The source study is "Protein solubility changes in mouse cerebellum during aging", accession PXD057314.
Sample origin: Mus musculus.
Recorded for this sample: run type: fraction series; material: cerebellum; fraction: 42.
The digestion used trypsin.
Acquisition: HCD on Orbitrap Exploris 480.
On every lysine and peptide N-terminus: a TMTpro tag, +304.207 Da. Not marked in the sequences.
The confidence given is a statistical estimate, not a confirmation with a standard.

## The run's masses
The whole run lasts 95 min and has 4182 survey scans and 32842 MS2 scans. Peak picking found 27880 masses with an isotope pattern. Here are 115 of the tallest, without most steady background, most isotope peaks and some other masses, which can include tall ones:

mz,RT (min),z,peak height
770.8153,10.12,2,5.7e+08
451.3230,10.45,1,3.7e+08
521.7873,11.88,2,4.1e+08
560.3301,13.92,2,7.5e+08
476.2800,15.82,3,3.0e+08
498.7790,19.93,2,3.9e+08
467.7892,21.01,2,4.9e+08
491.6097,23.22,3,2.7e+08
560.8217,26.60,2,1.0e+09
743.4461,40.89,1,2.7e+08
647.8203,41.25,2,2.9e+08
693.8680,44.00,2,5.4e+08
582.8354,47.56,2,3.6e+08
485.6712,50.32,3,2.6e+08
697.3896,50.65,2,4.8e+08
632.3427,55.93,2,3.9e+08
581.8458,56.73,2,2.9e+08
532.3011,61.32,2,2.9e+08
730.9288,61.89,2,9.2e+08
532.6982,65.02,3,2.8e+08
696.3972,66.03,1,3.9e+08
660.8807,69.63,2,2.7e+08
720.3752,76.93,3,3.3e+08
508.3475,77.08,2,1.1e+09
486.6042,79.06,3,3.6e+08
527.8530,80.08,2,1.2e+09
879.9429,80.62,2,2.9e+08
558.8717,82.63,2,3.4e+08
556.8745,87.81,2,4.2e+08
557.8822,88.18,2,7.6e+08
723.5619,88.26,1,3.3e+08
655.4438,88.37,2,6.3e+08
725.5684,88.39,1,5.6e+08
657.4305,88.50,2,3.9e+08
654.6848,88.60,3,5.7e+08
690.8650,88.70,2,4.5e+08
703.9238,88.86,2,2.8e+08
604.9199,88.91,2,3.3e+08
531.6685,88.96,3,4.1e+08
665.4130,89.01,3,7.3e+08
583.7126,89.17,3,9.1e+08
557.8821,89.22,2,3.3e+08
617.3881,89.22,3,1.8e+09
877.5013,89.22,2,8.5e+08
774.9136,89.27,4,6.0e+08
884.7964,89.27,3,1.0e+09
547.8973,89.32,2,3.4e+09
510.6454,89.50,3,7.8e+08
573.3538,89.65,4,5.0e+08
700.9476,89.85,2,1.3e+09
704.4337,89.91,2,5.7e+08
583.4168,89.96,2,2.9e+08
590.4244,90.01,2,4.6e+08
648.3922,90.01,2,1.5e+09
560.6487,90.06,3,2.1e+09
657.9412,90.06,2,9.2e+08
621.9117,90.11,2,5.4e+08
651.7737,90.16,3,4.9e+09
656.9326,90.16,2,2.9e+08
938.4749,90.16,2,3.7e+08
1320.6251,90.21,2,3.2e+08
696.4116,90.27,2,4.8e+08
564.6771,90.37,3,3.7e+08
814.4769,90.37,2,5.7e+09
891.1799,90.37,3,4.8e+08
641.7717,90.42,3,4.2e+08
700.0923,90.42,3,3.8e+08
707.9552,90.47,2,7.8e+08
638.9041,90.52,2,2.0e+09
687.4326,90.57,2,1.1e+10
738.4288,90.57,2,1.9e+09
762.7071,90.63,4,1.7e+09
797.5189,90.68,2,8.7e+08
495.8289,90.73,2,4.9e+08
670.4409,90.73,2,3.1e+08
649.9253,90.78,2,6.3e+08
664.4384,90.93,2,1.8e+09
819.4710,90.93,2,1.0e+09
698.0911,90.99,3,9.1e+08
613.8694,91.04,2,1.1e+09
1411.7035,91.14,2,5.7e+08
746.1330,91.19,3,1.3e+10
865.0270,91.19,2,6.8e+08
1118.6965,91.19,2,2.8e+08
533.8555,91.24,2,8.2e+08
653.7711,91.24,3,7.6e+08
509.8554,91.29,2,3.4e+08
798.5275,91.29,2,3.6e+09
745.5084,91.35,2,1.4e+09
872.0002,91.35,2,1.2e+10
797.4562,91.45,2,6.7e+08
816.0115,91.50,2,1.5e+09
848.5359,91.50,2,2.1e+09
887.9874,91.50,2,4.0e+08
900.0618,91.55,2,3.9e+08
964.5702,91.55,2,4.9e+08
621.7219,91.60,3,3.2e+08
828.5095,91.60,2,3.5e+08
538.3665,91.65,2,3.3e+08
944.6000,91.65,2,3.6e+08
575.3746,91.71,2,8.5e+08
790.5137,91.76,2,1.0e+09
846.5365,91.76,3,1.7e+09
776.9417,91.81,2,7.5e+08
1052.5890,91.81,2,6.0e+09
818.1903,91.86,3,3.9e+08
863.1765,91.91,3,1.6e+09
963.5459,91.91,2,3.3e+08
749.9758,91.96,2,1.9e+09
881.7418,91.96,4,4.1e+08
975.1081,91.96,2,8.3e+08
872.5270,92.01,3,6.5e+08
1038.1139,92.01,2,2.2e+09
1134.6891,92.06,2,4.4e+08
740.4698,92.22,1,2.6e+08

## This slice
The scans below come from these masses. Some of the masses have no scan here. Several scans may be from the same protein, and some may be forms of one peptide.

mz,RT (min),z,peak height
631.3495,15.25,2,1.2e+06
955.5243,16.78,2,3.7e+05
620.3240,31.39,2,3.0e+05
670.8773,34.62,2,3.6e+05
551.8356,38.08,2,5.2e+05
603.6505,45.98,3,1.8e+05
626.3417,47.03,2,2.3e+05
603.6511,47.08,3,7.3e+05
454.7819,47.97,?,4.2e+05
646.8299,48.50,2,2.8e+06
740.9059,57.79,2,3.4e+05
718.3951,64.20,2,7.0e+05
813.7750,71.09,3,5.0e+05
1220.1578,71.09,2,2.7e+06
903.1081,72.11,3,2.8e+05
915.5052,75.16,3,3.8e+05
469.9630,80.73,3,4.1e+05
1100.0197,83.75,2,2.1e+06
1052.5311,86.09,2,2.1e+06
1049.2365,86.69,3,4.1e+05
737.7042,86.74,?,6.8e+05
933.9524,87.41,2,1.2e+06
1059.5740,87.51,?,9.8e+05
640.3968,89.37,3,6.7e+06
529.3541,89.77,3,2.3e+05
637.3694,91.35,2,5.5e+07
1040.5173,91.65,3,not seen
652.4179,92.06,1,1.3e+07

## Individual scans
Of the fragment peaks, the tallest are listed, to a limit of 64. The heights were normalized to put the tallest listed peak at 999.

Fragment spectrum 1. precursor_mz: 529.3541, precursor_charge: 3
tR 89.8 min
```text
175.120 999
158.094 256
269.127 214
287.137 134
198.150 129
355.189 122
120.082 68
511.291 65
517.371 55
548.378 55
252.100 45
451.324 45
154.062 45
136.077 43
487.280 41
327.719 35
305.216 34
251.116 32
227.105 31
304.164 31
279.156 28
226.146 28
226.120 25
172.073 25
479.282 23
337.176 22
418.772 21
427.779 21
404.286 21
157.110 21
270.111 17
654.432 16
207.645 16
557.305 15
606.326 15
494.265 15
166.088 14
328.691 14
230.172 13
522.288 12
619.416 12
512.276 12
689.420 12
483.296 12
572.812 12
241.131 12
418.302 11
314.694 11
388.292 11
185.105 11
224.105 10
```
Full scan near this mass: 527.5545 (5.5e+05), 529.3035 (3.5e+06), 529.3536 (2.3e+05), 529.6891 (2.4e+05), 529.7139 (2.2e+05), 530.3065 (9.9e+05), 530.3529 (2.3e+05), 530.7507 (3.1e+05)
Ranked matches:
  VIHLSLAPK | highly likely
From: Protein RRP5 homolog (Pdcd11, Q6NS46)
Fragment matches: [(305.216, "whole tag"), (327.719, "b3^2"), (404.286, "b1"), (418.772, "b5-H2O^2"), (427.779, "b5^2"), (451.324, "y1"), (517.371, "b2"), (548.378, "y2"), (619.416, "y3"), (654.432, "b3")]

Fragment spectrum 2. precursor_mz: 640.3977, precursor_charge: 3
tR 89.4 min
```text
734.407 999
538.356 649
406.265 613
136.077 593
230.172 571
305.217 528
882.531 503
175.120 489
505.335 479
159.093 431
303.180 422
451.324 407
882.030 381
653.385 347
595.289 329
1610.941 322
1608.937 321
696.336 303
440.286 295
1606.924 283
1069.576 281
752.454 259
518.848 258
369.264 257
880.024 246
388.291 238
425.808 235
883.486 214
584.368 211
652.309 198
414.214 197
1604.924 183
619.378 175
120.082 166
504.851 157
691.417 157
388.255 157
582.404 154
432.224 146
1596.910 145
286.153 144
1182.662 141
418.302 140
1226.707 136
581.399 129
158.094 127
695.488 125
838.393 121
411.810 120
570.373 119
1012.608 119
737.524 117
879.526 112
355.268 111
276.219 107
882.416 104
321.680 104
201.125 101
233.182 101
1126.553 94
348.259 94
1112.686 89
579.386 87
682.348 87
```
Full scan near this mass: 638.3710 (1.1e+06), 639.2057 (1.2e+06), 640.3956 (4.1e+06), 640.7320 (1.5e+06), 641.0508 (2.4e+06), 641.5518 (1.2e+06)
Ranked matches:
  KIWMVDSK | almost certain
From: NADP-dependent malic enzyme, mitochondrial (Me3, Q8BMF3)
Fragment matches: [(159.093, "immonium W"), (305.217, "whole tag"), (369.264, "b1^2"), (425.808, "b2^2"), (451.324, "y1"), (518.848, "b3^2"), (538.356, "y2"), (584.368, "b4^2"), (653.385, "y3"), (691.417, "b6^2"), (737.524, "b1"), (752.454, "y4"), (1069.576, "y6"), (1182.662, "y7")]

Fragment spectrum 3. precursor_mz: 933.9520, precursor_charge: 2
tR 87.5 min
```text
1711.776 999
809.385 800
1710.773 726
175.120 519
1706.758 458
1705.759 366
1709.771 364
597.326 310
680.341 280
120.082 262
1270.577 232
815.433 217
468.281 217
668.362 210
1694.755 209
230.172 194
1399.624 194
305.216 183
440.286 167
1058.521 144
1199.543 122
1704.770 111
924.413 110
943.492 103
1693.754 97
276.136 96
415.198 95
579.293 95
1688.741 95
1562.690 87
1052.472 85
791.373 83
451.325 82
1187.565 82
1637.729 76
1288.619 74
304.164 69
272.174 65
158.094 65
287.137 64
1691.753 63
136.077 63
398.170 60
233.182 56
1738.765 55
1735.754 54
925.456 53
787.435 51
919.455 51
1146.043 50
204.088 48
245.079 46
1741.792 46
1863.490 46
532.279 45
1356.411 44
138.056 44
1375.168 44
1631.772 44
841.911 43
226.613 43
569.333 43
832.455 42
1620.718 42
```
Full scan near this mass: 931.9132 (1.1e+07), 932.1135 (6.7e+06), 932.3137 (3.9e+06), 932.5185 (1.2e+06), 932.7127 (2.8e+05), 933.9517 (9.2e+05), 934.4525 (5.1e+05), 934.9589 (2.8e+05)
Ranked matches:
  YEAFQDETFQER | almost certain
From: Hephaestin (Heph, Q9Z0Z4)
Fragment matches: [(120.082, "immonium F"), (136.077, "immonium Y"), (158.094, "y1-NH3"), (175.120, "y1"), (245.079, "internal-DE"), (276.136, "internal-FQ"), (287.137, "y2-NH3"), (304.164, "y2"), (305.216, "whole tag"), (415.198, "y3-NH3"), (440.286, "a1"), (468.281, "b1"), (569.333, "a2"), (579.293, "y4"), (597.326, "b2"), (668.362, "b3"), (680.341, "y5"), (787.435, "a4"), (791.373, "y6-H2O"), (809.385, "y6"), (815.433, "b4"), (924.413, "y7"), (943.492, "b5"), (1052.472, "y8"), (1058.521, "b6"), (1187.565, "b7"), (1199.543, "y9"), (1270.577, "y10"), (1288.619, "b8"), (1399.624, "y11")]

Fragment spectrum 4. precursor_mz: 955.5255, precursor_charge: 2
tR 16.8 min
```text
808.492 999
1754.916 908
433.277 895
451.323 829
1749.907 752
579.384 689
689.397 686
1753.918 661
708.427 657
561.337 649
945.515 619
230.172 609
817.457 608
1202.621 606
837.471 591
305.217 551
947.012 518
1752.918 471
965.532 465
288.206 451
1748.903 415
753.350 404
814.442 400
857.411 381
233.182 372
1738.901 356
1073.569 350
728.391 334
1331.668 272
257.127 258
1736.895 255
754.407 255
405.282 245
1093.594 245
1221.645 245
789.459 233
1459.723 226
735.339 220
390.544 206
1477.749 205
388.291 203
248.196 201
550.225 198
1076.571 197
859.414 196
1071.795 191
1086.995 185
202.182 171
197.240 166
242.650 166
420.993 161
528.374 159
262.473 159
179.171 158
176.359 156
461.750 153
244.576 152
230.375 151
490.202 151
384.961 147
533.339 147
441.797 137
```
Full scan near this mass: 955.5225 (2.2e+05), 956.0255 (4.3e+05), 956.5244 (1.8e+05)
Ranked matches:
  QQQQQQEEQK | almost certain
From: GRB10-interacting GYF protein 1 (Gigyf1, Q99MR1)
Fragment matches: [(257.127, "internal-QQ"), (305.217, "whole tag"), (405.282, "a1"), (433.277, "b1"), (451.323, "y1"), (533.339, "a2"), (561.337, "b2"), (579.384, "y2"), (689.397, "b3"), (708.427, "y3"), (789.459, "a4"), (817.457, "b4"), (837.471, "y4"), (945.515, "b5"), (947.012, "precursor-NH3^2"), (965.532, "y5"), (1073.569, "b6"), (1076.571, "y6-NH3"), (1093.594, "y6"), (1202.621, "b7"), (1221.645, "y7"), (1331.668, "b8"), (1459.723, "b9")]

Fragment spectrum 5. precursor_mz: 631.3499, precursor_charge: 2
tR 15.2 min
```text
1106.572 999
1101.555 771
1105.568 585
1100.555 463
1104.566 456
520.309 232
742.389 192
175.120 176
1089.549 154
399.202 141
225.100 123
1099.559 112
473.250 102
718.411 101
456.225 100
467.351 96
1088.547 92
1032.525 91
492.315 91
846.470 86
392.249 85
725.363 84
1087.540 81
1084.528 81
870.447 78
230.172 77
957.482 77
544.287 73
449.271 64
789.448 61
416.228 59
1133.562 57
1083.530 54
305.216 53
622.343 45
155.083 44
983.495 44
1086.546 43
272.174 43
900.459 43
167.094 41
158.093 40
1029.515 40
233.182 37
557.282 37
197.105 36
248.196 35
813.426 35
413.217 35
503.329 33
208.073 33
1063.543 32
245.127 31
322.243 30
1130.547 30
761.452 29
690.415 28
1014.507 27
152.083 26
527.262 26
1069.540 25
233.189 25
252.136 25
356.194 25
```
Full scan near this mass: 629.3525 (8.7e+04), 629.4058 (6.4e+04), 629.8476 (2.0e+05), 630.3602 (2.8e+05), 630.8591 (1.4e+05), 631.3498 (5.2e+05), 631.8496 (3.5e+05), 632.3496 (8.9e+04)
Ranked matches:
  SGAPTAGPGSR | almost certain
From: T-complex protein 1 subunit delta (Cct4, P80315)
Fragment matches: [(158.093, "y1-NH3"), (175.120, "y1"), (245.127, "y2-NH3"), (305.216, "whole tag"), (392.249, "b1"), (399.202, "y4-NH3"), (416.228, "y4"), (449.271, "b2"), (456.225, "y5-NH3"), (473.250, "y5"), (492.315, "a3"), (520.309, "b3"), (527.262, "y6-NH3"), (544.287, "y6"), (622.343, "precursor-H2O^2"), (690.415, "a5"), (718.411, "b5"), (725.363, "y8-NH3"), (742.389, "y8"), (761.452, "a6"), (789.448, "b6"), (813.426, "y9"), (846.470, "b7"), (870.447, "y10")]

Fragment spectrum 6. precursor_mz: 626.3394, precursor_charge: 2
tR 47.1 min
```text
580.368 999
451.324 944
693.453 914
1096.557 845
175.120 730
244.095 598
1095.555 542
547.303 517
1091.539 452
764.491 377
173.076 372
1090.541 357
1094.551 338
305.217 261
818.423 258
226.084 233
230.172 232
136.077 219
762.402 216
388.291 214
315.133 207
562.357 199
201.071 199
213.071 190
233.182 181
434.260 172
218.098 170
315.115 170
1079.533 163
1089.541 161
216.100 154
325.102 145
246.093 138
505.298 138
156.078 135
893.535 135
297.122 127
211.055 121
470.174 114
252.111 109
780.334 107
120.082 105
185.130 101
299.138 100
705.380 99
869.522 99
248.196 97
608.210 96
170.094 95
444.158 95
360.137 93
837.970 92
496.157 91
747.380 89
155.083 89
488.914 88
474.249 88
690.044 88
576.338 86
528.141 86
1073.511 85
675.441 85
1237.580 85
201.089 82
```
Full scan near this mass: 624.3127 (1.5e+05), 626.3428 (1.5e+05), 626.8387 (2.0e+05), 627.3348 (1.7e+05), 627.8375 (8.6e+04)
Ranked matches:
  EAAEGPFAR | almost certain
From: Calcineurin-binding protein cabin-1 (Cabin1, G3X8Q1)
Fragment matches: [(120.082, "immonium F"), (175.120, "y1"), (305.217, "whole tag"), (434.260, "b1"), (505.298, "b2"), (547.303, "y5"), (576.338, "b3"), (705.380, "b4"), (747.380, "y7"), (762.402, "b5"), (818.423, "y8")]

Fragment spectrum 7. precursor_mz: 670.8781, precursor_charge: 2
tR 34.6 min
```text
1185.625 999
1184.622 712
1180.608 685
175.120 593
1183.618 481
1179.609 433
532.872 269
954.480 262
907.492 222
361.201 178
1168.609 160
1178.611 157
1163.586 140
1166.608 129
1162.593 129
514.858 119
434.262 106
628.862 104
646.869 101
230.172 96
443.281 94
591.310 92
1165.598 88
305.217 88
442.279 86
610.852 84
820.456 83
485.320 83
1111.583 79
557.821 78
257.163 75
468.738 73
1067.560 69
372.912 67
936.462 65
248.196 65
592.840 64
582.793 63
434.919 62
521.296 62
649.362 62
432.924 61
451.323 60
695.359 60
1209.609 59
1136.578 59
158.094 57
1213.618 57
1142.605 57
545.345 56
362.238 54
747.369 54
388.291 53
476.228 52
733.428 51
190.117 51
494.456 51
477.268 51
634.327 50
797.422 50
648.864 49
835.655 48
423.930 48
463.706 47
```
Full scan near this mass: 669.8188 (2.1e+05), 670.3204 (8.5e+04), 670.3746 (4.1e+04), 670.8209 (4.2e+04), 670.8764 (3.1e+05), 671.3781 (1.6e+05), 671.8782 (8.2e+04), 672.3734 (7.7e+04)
Ranked matches:
  ESSSTTGLVR | almost certain
From: Calcineurin-binding protein cabin-1 (Cabin1, G3X8Q1)
Fragment matches: [(158.094, "y1-NH3"), (175.120, "y1"), (257.163, "y2-NH3"), (305.217, "whole tag"), (434.262, "b1"), (521.296, "b2"), (545.345, "y5"), (695.359, "b4"), (733.428, "y7"), (820.456, "y8"), (907.492, "y9"), (936.462, "b7-H2O"), (954.480, "b7"), (1067.560, "b8")]

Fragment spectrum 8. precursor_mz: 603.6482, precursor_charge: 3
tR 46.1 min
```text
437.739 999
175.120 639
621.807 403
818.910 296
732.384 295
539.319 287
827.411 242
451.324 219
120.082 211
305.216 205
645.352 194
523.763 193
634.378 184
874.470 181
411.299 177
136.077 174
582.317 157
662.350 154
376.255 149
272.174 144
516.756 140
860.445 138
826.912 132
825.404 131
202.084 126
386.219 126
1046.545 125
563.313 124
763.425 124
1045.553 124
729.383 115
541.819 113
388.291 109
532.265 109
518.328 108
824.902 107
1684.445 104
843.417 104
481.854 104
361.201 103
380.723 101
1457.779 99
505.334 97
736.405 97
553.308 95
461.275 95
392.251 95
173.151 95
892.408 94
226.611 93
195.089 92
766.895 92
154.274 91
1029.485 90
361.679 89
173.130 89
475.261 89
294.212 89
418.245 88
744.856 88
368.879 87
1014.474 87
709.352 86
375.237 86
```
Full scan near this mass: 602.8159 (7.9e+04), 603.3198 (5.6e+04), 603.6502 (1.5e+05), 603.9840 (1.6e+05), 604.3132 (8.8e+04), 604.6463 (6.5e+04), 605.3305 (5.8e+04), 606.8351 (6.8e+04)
Ranked matches:
  SIEEGDGAFGRNPR | almost certain
From: GRB10-interacting GYF protein 1 (Gigyf1, Q99MR1)
Fragment matches: [(120.082, "immonium F"), (175.120, "y1"), (272.174, "y2"), (305.216, "whole tag"), (361.201, "internal-FGR"), (386.219, "y3"), (392.251, "b1"), (437.739, "y8^2"), (505.334, "b2"), (523.763, "y10^2"), (582.317, "y5-NH3"), (634.378, "b3"), (709.352, "y13^2"), (729.383, "y6-NH3"), (763.425, "b4"), (874.470, "y8"), (1029.485, "y10-NH3")]

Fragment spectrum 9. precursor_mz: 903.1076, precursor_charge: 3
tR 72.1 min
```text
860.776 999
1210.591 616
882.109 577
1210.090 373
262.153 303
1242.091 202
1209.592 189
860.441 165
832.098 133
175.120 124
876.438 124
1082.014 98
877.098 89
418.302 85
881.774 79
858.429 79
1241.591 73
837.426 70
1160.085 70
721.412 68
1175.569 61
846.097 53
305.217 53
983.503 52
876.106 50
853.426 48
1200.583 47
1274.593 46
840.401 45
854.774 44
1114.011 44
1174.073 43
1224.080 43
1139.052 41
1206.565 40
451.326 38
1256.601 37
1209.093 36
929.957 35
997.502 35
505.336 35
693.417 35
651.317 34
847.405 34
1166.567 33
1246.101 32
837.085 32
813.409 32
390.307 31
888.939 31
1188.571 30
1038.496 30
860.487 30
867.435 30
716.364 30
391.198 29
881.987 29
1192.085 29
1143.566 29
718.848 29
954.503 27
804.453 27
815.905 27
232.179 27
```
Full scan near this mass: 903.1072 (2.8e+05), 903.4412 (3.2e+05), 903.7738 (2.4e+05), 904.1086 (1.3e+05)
Ranked matches:
  LSSEM(ox)NTSTVNSAREELM(ox)ESR | highly likely
From: Lamin-B1 (Lmnb1, P14733)
Fragment matches: [(175.120, "y1"), (262.153, "y2"), (305.217, "whole tag"), (390.307, "a1"), (391.198, "y3"), (418.302, "b1"), (505.336, "b2"), (651.317, "y5"), (693.417, "a4"), (716.364, "y6-CH4SO"), (718.848, "y12^2"), (721.412, "b4"), (804.453, "b5-CH4SO"), (881.774, "precursor-CH4SO^3")]

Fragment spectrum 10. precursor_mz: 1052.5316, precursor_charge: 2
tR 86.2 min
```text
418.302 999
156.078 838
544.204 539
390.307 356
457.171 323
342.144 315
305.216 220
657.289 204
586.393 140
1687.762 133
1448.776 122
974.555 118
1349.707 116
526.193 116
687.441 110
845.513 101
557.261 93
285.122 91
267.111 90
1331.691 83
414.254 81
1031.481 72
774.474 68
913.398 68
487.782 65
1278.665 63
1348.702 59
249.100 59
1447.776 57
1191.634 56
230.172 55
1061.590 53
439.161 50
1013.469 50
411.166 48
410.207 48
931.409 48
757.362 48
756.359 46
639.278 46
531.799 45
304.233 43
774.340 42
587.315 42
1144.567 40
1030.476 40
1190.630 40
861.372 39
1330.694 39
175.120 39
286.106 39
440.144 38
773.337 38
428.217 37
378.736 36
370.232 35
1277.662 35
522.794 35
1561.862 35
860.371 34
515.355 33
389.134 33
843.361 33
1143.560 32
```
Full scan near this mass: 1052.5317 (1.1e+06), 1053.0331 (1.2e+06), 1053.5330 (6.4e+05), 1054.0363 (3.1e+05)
Ranked matches:
  LPATSAESESAVISDGEH | almost certain
From: Hydroxymethylglutaryl-coenzyme A synthase C-terminal domain-containing protein (Hmgcs1, Q3UJQ2)
Fragment matches: [(156.078, "y1"), (267.111, "y2-H2O"), (285.122, "y2"), (305.216, "whole tag"), (342.144, "y3"), (389.134, "internal-SDGE"), (390.307, "a1"), (418.302, "b1"), (428.217, "internal-PATSA"), (439.161, "y4-H2O"), (457.171, "y4"), (515.355, "b2"), (526.193, "y5-H2O"), (544.204, "y5"), (557.261, "internal-PATSAE"), (586.393, "b3"), (639.278, "y6-H2O"), (657.289, "y6"), (687.441, "b4"), (756.359, "y7"), (774.474, "b5"), (845.513, "b6"), (974.555, "b7"), (1061.590, "b8"), (1190.630, "b9"), (1191.634, "b9 isotope"), (1277.662, "b10"), (1330.694, "b11-H2O"), (1348.702, "b11"), (1447.776, "b12")]

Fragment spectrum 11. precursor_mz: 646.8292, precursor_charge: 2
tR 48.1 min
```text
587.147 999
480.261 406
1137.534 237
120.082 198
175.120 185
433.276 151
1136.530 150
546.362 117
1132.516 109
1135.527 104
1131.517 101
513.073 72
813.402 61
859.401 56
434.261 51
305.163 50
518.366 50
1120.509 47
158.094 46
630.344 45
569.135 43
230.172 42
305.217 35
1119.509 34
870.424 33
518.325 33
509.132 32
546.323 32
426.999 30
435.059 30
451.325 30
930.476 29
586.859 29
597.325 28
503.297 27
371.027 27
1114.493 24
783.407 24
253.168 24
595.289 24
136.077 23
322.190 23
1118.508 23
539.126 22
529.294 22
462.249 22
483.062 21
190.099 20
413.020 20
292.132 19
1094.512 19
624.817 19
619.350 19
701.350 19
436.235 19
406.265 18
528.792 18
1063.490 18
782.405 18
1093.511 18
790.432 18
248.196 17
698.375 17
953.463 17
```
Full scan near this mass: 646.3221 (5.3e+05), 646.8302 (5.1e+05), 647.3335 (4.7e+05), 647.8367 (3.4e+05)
Ranked matches:
  EYTDGTFR | almost certain
From: Hephaestin (Heph, Q9Z0Z4)
Fragment matches: [(120.082, "immonium F"), (136.077, "immonium Y"), (158.094, "y1-NH3"), (175.120, "y1"), (305.163, "y2-NH3"), (305.217, "whole tag"), (322.190, "y2"), (406.265, "a1"), (434.261, "b1"), (462.249, "y4-H2O"), (480.261, "y4"), (595.289, "y5"), (597.325, "b2"), (698.375, "b3"), (813.402, "b4"), (859.401, "y7"), (870.424, "b5"), (953.463, "b6-H2O")]

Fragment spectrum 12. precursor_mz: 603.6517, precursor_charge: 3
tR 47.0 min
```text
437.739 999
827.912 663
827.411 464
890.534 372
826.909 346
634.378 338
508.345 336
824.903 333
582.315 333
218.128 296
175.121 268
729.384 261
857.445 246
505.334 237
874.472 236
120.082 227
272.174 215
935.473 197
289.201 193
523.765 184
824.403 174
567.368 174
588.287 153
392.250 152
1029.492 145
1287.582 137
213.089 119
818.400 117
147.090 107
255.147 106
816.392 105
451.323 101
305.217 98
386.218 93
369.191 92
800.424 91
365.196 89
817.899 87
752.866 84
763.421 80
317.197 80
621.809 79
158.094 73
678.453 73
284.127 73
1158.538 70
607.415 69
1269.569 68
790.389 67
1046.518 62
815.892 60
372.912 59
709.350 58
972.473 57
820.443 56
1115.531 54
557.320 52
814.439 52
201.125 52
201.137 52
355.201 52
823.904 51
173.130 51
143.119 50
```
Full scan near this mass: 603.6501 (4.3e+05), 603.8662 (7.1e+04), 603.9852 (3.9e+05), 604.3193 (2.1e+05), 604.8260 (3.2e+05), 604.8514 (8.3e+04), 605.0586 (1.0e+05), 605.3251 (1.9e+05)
The same precursor as scan 8. Shared peaks include scan 8's b4, y1, y2, y3, y8, y8^2, y10^2 and y13^2.
Ranked matches:
  SIEEGDGAFGRNPR | almost certain
From: GRB10-interacting GYF protein 1 (Gigyf1, Q99MR1)
Fragment matches: [(120.082, "immonium F"), (158.094, "y1-NH3"), (175.121, "y1"), (255.147, "y2-NH3"), (272.174, "y2"), (305.217, "whole tag"), (365.196, "y6-NH3^2"), (369.191, "y3-NH3"), (386.218, "y3"), (392.250, "b1"), (437.739, "y8^2"), (505.334, "b2"), (523.765, "y10^2"), (582.315, "y5-NH3"), (588.287, "y11^2"), (634.378, "b3"), (709.350, "y13^2"), (729.384, "y6-NH3"), (763.421, "b4"), (800.424, "y7-NH3"), (820.443, "b5"), (857.445, "y8-NH3"), (874.472, "y8"), (935.473, "b6"), (972.473, "y9-NH3"), (1029.492, "y10-NH3"), (1046.518, "y10"), (1158.538, "y11-NH3"), (1287.582, "y12-NH3")]

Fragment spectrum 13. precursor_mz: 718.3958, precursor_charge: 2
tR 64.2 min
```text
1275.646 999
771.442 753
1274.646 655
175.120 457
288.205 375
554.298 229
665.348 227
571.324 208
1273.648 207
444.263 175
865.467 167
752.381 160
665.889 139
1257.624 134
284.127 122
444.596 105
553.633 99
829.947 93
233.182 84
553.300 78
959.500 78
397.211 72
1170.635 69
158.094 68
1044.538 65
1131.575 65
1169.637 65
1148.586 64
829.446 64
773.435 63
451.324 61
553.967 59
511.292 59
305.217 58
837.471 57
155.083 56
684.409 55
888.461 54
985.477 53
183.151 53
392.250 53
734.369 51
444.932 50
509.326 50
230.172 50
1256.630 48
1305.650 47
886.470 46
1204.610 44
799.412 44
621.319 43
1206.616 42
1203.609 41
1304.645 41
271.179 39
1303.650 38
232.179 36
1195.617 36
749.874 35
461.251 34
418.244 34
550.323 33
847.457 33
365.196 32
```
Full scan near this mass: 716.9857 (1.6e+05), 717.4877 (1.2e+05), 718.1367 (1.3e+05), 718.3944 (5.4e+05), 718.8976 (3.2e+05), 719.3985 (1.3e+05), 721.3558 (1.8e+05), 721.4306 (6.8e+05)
Ranked matches:
  SSADSLPGELR | almost certain
From: a variant or close relative of Nuclear receptor coactivator 5 (Ncoa5, Q91W39)
Fragment matches: [(155.083, "internal-PG"), (158.094, "y1-NH3"), (175.120, "y1"), (271.179, "y2-NH3"), (284.127, "internal-PGE"), (288.205, "y2"), (305.217, "whole tag"), (392.250, "b1"), (397.211, "internal-LPGE"), (550.323, "b3"), (554.298, "y5-NH3"), (571.324, "y5"), (665.348, "b4"), (684.409, "y6"), (734.369, "b5-H2O"), (752.381, "b5"), (771.442, "y7"), (837.471, "a6"), (847.457, "b6-H2O"), (865.467, "b6"), (886.470, "y8"), (1044.538, "y10"), (1148.586, "b9")]

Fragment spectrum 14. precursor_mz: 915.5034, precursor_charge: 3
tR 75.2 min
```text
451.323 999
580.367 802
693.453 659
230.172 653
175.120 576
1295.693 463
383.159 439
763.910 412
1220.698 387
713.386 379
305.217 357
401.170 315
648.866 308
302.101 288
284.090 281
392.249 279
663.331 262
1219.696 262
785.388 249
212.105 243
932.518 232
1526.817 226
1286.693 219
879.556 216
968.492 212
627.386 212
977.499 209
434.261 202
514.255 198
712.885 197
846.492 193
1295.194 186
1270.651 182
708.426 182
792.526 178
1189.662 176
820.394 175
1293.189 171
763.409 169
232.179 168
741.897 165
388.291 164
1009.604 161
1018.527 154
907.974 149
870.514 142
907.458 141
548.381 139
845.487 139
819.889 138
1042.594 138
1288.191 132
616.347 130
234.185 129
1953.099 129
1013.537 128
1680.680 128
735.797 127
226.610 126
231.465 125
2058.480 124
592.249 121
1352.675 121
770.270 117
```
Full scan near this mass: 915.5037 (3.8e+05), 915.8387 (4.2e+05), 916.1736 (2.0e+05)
Ranked matches:
  ENDKAEETPNESVLEK | almost certain
From: Nuclear autoantigenic sperm protein (Nasp, Q99MD9)
Fragment matches: [(305.217, "whole tag"), (434.261, "b1"), (451.323, "y1"), (580.367, "y2"), (663.331, "b3"), (693.453, "y3"), (712.885, "b7^2"), (763.409, "b8^2"), (792.526, "y4"), (879.556, "y5"), (968.492, "b12-NH3^2"), (1219.696, "y8"), (1220.698, "y8 isotope")]

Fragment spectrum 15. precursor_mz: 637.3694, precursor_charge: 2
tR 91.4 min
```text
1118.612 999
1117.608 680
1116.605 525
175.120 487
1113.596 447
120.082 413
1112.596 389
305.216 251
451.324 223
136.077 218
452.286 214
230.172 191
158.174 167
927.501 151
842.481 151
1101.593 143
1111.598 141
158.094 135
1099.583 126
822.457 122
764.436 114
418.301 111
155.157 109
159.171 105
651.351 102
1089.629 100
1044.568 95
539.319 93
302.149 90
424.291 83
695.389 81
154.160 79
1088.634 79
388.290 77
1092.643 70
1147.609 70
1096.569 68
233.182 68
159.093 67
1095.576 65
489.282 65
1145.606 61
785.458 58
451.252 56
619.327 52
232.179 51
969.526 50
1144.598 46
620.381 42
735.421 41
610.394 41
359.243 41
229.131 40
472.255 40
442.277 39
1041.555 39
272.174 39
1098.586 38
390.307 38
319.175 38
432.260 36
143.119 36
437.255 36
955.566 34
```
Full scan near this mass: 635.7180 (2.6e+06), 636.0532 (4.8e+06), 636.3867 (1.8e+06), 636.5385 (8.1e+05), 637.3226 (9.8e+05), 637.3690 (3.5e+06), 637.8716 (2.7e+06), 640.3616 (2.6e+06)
Ranked matches:
  FSVFGLGSR | almost certain
From: Nitric oxide synthase 1 (Nos1, Q9Z0J4)
Fragment matches: [(120.082, "immonium F"), (158.094, "y1-NH3"), (175.120, "y1"), (302.149, "y3-NH3"), (305.216, "whole tag"), (319.175, "y3"), (424.291, "a1"), (432.260, "y4"), (452.286, "b1"), (472.255, "y5-NH3"), (489.282, "y5"), (539.319, "b2"), (610.394, "a3"), (619.327, "y6-NH3"), (620.381, "b3-H2O"), (735.421, "y7"), (785.458, "b4"), (822.457, "y8"), (842.481, "b5"), (955.566, "b6")]

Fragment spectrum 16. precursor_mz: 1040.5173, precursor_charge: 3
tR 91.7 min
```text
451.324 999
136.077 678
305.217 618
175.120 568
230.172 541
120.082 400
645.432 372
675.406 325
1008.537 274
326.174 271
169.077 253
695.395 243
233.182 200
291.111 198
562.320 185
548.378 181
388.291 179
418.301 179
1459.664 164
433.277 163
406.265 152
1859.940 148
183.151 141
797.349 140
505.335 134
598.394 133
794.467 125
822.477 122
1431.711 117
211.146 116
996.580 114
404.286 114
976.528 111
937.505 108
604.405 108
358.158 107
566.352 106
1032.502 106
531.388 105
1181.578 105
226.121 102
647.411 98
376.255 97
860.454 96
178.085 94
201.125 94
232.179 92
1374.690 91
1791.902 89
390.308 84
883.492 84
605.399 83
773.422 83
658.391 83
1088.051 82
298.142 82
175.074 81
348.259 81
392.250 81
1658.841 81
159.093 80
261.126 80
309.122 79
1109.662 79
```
Ranked matches:
  QELFDEDYDYPLDYNTVEDK | highly likely
From: SUN domain-containing ossification factor (Suco, Q8C341)
Fragment matches: [(120.082, "immonium F"), (136.077, "immonium Y"), (305.217, "whole tag"), (326.174, "internal-PLD"), (433.277, "b1"), (451.324, "y1"), (562.320, "b2"), (566.352, "y2"), (647.411, "a3"), (675.406, "b3"), (695.395, "y3"), (794.467, "y4"), (822.477, "b4"), (937.505, "b5"), (1181.578, "b7"), (1459.664, "b9")]

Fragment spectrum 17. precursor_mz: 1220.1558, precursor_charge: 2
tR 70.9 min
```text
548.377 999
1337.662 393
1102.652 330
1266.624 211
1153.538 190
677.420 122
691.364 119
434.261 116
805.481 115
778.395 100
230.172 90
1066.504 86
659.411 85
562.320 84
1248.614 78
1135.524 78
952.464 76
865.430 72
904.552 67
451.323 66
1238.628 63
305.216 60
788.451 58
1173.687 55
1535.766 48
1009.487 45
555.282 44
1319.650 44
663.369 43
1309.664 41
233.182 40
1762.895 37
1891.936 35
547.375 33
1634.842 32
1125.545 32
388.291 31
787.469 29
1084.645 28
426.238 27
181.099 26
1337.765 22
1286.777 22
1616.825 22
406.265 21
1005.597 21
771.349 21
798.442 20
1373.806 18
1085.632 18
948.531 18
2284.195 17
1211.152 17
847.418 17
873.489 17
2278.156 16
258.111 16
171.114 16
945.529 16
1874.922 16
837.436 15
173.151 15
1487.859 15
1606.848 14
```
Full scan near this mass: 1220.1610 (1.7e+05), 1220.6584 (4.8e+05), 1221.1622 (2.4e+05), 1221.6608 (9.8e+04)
Ranked matches:
  EQESSSGGSLAPTVQEPK | almost certain
From: Protein disulfide-isomerase TMX3 (Tmx3, Q8BXZ1)
Fragment matches: [(258.111, "internal-QE"), (305.216, "whole tag"), (406.265, "a1"), (426.238, "internal-PTVQ"), (434.261, "b1"), (451.323, "y1"), (548.377, "y2"), (555.282, "internal-PTVQE"), (562.320, "b2"), (659.411, "y3-H2O"), (663.369, "a3"), (677.420, "y3"), (691.364, "b3"), (778.395, "b4"), (787.469, "y4-H2O"), (788.451, "y4-NH3"), (805.481, "y4"), (837.436, "a5"), (847.418, "b5-H2O"), (865.430, "b5"), (904.552, "y5"), (952.464, "b6"), (1005.597, "y6"), (1009.487, "b7"), (1066.504, "b8"), (1084.645, "y7-H2O"), (1085.632, "y7-NH3"), (1102.652, "y7"), (1125.545, "a9"), (1135.524, "b9-H2O"), (1153.538, "b9"), (1173.687, "y8"), (1211.152, "precursor-H2O^2"), (1238.628, "a10"), (1248.614, "b10-H2O"), (1266.624, "b10"), (1286.777, "y9"), (1309.664, "a11"), (1319.650, "b11-H2O"), (1337.662, "b11"), (1373.806, "y10"), (1487.859, "y12"), (1535.766, "b13"), (1606.848, "a14"), (1616.825, "b14-H2O"), (1634.842, "b14"), (1762.895, "b15"), (1874.922, "b16-NH3"), (1891.936, "b16")]

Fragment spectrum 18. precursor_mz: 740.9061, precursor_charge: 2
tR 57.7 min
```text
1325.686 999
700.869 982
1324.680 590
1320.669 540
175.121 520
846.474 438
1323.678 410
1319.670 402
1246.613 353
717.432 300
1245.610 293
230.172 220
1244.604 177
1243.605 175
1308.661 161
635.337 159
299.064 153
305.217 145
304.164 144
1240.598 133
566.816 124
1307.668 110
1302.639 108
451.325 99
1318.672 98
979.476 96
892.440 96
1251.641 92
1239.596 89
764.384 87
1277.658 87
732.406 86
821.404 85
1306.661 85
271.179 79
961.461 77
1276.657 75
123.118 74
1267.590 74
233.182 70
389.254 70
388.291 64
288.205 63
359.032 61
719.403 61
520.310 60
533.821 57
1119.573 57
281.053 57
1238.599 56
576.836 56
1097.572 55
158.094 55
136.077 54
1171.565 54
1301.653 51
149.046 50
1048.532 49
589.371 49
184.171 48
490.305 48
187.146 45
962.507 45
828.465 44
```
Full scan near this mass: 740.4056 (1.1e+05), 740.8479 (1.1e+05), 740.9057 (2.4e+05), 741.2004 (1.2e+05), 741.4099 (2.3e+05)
Ranked matches:
  GASDEGASLTLR | almost certain
From: Obscurin-like protein 1 (Obsl1, D3YYU8)
Fragment matches: [(158.094, "y1-NH3"), (175.121, "y1"), (271.179, "y2-NH3"), (288.205, "y2"), (305.217, "whole tag"), (389.254, "y3"), (520.310, "b3"), (589.371, "y5"), (635.337, "b4"), (717.432, "y7"), (764.384, "b5"), (821.404, "b6"), (828.465, "y8-H2O"), (846.474, "y8"), (892.440, "b7"), (961.461, "b8-H2O"), (979.476, "b8"), (1048.532, "y10"), (1119.573, "y11")]

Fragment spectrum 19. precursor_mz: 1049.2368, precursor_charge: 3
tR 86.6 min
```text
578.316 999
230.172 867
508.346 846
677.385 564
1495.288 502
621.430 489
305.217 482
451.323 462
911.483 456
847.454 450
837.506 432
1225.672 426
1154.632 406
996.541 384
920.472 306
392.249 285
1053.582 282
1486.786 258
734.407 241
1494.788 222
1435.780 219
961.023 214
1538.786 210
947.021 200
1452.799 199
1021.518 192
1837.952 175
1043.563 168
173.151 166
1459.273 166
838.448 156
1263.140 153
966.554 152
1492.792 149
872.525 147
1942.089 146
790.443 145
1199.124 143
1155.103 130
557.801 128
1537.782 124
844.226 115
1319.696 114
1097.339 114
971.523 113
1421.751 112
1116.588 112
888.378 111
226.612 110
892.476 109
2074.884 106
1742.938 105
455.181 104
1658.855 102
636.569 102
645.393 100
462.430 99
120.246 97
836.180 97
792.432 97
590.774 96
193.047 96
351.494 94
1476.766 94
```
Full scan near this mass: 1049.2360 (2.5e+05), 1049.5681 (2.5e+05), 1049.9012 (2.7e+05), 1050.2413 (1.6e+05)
Ranked matches:
  SADVGGEEPKDQVATSESELGK | almost certain
From: Nuclear autoantigenic sperm protein (Nasp, Q99MD9)
Fragment matches: [(305.217, "whole tag"), (392.249, "b1"), (451.323, "y1"), (508.346, "y2"), (578.316, "b3"), (621.430, "y3"), (645.393, "internal-PKD"), (677.385, "b4"), (734.407, "b5"), (837.506, "y5"), (838.448, "b11-H2O^2"), (847.454, "b11^2"), (872.525, "internal-PKDQV"), (892.476, "a7"), (911.483, "b12^2"), (920.472, "b7"), (961.023, "b13^2"), (966.554, "y6"), (996.541, "b14^2"), (1043.563, "precursor-NH3^3"), (1053.582, "y7"), (1154.632, "y8"), (1155.103, "b17^2"), (1225.672, "y9"), (1263.140, "b19^2"), (1435.780, "y11-NH3"), (1452.799, "y11")]

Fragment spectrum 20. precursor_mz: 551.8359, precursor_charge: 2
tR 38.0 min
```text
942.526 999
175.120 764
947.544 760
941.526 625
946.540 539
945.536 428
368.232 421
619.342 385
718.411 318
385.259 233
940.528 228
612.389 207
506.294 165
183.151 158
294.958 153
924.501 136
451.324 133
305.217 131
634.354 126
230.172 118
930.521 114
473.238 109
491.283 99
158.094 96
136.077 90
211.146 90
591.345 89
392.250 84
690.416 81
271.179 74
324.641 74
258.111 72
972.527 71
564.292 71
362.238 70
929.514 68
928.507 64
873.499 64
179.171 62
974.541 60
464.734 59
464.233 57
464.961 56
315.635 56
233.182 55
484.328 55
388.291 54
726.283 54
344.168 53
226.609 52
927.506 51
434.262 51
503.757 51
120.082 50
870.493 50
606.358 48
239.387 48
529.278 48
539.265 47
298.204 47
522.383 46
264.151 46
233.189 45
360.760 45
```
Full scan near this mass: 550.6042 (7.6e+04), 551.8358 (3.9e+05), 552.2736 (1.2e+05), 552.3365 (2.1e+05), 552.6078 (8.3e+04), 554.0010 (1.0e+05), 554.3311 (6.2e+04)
Ranked matches:
  GEQVPIR | more likely than not
From: Glutamyl aminopeptidase (Enpep, P16406) (or a close relative), if the peptide is right
Fragment matches: [(158.094, "y1-NH3"), (175.120, "y1"), (271.179, "y2-NH3"), (305.217, "whole tag"), (362.238, "b1"), (368.232, "y3-NH3"), (385.259, "y3"), (484.328, "y4"), (491.283, "b2"), (591.345, "a3"), (612.389, "y5"), (619.342, "b3"), (690.416, "a4"), (718.411, "b4")]

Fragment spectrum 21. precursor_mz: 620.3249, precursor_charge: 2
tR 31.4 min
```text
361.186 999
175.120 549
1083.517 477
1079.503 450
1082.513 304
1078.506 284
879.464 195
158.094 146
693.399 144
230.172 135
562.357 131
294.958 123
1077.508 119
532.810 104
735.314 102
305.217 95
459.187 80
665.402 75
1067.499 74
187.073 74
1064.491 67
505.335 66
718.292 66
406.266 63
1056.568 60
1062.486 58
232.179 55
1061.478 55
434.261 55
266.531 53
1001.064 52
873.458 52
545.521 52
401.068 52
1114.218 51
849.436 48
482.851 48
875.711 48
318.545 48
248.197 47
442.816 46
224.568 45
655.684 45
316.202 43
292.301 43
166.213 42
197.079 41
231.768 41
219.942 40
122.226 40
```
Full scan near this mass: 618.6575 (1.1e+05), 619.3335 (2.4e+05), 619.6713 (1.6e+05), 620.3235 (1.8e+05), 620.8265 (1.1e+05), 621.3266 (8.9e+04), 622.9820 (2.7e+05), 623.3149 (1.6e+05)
Ranked matches:
  TVGMADGER | almost certain
From: Vacuolar protein sorting 13D (Vps13d, B1ART2)
Fragment matches: [(158.094, "y1-NH3"), (175.120, "y1"), (187.073, "internal-AD"), (305.217, "whole tag"), (361.186, "y3"), (406.266, "b1"), (459.187, "y4-NH3"), (505.335, "b2"), (562.357, "b3"), (665.402, "a4"), (693.399, "b4"), (718.292, "y7-NH3"), (735.314, "y7"), (879.464, "b6")]

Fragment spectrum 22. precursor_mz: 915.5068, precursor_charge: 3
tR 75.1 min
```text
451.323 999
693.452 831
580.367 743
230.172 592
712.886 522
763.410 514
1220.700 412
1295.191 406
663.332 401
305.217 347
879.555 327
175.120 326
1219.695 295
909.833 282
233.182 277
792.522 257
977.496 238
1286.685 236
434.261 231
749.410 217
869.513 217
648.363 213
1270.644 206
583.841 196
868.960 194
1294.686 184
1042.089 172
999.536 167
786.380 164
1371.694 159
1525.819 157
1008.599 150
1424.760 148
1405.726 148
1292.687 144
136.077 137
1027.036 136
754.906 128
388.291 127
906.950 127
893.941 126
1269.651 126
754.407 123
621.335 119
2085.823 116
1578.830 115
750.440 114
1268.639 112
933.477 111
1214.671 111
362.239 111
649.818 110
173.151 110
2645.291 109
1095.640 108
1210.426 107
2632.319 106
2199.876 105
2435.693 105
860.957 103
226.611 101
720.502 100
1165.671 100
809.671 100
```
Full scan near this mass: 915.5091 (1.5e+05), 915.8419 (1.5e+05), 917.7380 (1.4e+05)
Same precursor as scan 14 and at about the same time. The peaks in common include that scan's b7^2, b8^2, y1, y2, y3, y4, y5 and y8.
Ranked matches:
  ENDKAEETPNESVLEK | almost certain
From: Nuclear autoantigenic sperm protein (Nasp, Q99MD9)
Fragment matches: [(305.217, "whole tag"), (434.261, "b1"), (451.323, "y1"), (580.367, "y2"), (583.841, "b5^2"), (648.363, "b6^2"), (663.332, "b3"), (693.452, "y3"), (712.886, "b7^2"), (754.407, "b8-H2O^2"), (754.906, "b8-H2O^2 isotope"), (763.410, "b8^2"), (792.522, "y4"), (868.960, "b10^2"), (879.555, "y5"), (909.833, "precursor-NH3^3"), (933.477, "b11^2"), (1008.599, "y6"), (1095.640, "b4"), (1219.695, "y8"), (1220.700, "y8 isotope"), (1424.760, "b7"), (1525.819, "b8"), (1578.830, "y11")]

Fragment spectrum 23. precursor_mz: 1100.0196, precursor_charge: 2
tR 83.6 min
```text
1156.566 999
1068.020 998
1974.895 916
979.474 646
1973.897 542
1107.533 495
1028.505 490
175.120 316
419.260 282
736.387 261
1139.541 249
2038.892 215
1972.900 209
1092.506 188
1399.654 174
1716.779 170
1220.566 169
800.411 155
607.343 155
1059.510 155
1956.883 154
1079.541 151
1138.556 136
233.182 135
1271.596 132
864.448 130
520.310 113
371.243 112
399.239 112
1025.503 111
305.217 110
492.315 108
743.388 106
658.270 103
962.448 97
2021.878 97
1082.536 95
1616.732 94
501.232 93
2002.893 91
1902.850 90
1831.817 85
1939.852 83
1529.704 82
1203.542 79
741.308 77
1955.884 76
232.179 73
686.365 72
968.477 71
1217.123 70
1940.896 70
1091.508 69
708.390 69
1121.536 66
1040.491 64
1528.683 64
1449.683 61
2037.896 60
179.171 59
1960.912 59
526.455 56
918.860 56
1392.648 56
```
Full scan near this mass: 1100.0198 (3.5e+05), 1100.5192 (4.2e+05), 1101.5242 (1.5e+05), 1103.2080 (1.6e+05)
Ranked matches:
  NTSEQDQPMGGWEM(ox)IR | highly likely
From: Lamin-B1 (Lmnb1, P14733)
Fragment matches: [(175.120, "y1"), (305.217, "whole tag"), (371.243, "y3-CH4SO"), (419.260, "b1"), (492.315, "a2"), (520.310, "b2"), (607.343, "b3"), (658.270, "internal-PMGGWE"), (686.365, "y5-CH4SO"), (708.390, "a4"), (736.387, "b4"), (743.388, "y6-CH4SO"), (800.411, "y7-CH4SO"), (864.448, "b5"), (962.448, "b6-NH3"), (979.474, "b6"), (1028.505, "y9-CH4SO"), (1068.020, "precursor-CH4SO^2"), (1079.541, "a7"), (1091.508, "precursor-NH3^2"), (1092.506, "y9"), (1107.533, "b7"), (1156.566, "y10-CH4SO"), (1203.542, "y10-NH3"), (1220.566, "y10"), (1271.596, "y11-CH4SO"), (1392.648, "b10"), (1399.654, "y12-CH4SO"), (1449.683, "b11"), (1716.779, "y15-CH4SO"), (1960.912, "b15-CH4SO")]

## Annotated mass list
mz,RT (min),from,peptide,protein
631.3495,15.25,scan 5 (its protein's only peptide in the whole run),SGAPTAGPGSR,Cct4 (rests on one peptide)
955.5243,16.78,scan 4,QQQQQQEEQK,Gigyf1
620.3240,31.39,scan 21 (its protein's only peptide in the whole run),TVGMADGER,Vps13d (rests on one peptide)
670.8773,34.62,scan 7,ESSSTTGLVR,Cabin1
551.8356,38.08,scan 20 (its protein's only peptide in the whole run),GEQVPIR (uncertain),"Enpep (or a close relative), if the peptide is right (rests on one peptide)"
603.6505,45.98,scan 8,SIEEGDGAFGRNPR,Gigyf1
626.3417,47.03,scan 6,EAAEGPFAR,Cabin1
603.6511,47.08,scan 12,SIEEGDGAFGRNPR,Gigyf1
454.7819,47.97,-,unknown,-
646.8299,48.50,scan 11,EYTDGTFR,Heph
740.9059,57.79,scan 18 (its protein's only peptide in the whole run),GASDEGASLTLR,Obsl1 (rests on one peptide)
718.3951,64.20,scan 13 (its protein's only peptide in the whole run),SSADSLPGELR,a variant or close relative of Ncoa5 (rests on one peptide)
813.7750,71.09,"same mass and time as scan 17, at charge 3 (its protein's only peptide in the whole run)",EQESSSGGSLAPTVQEPK,Tmx3 (rests on one peptide)
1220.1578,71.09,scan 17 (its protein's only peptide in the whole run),EQESSSGGSLAPTVQEPK,Tmx3 (rests on one peptide)
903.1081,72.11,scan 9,LSSEM(ox)NTSTVNSAREELM(ox)ESR,Lmnb1
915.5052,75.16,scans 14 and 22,ENDKAEETPNESVLEK,Nasp
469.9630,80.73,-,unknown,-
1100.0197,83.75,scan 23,NTSEQDQPMGGWEM(ox)IR,Lmnb1
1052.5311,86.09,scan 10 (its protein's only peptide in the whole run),LPATSAESESAVISDGEH,Hmgcs1 (rests on one peptide)
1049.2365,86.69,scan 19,SADVGGEEPKDQVATSESELGK,Nasp
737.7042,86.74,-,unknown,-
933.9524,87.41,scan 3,YEAFQDETFQER,Heph
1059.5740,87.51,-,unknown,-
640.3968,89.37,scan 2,KIWMVDSK,Me3
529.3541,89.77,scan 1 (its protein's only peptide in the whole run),VIHLSLAPK,Pdcd11 (rests on one peptide)
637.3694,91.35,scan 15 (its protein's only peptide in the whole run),FSVFGLGSR,Nos1 (rests on one peptide)
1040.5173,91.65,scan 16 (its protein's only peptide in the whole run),QELFDEDYDYPLDYNTVEDK,Suco (rests on one peptide)
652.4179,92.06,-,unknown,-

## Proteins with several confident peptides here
- Scans 3 and 11: 2 peptides of Hephaestin (Heph, Q9Z0Z4). These scans cover residues 433-444 and 787-794 of its 1157 residues.
- Scans 4, 8 and 12: 2 peptides of GRB10-interacting GYF protein 1 (Gigyf1, Q99MR1). These scans cover residues 137-150 and 707-716 of its 1044 residues.
- Scans 6 and 7: 2 peptides of Calcineurin-binding protein cabin-1 (Cabin1, G3X8Q1). These scans cover residues 809-818 and 1293-1301 of its 2187 residues.
- Scans 9 and 23: 2 peptides of Lamin-B1 (Lmnb1, P14733). These scans cover residues 278-298 and 459-474 of its 588 residues.
- Scans 14, 19 and 22: 2 peptides of Nuclear autoantigenic sperm protein (Nasp, Q99MD9). These scans cover residues 304-325 and 472-487 of its 773 residues.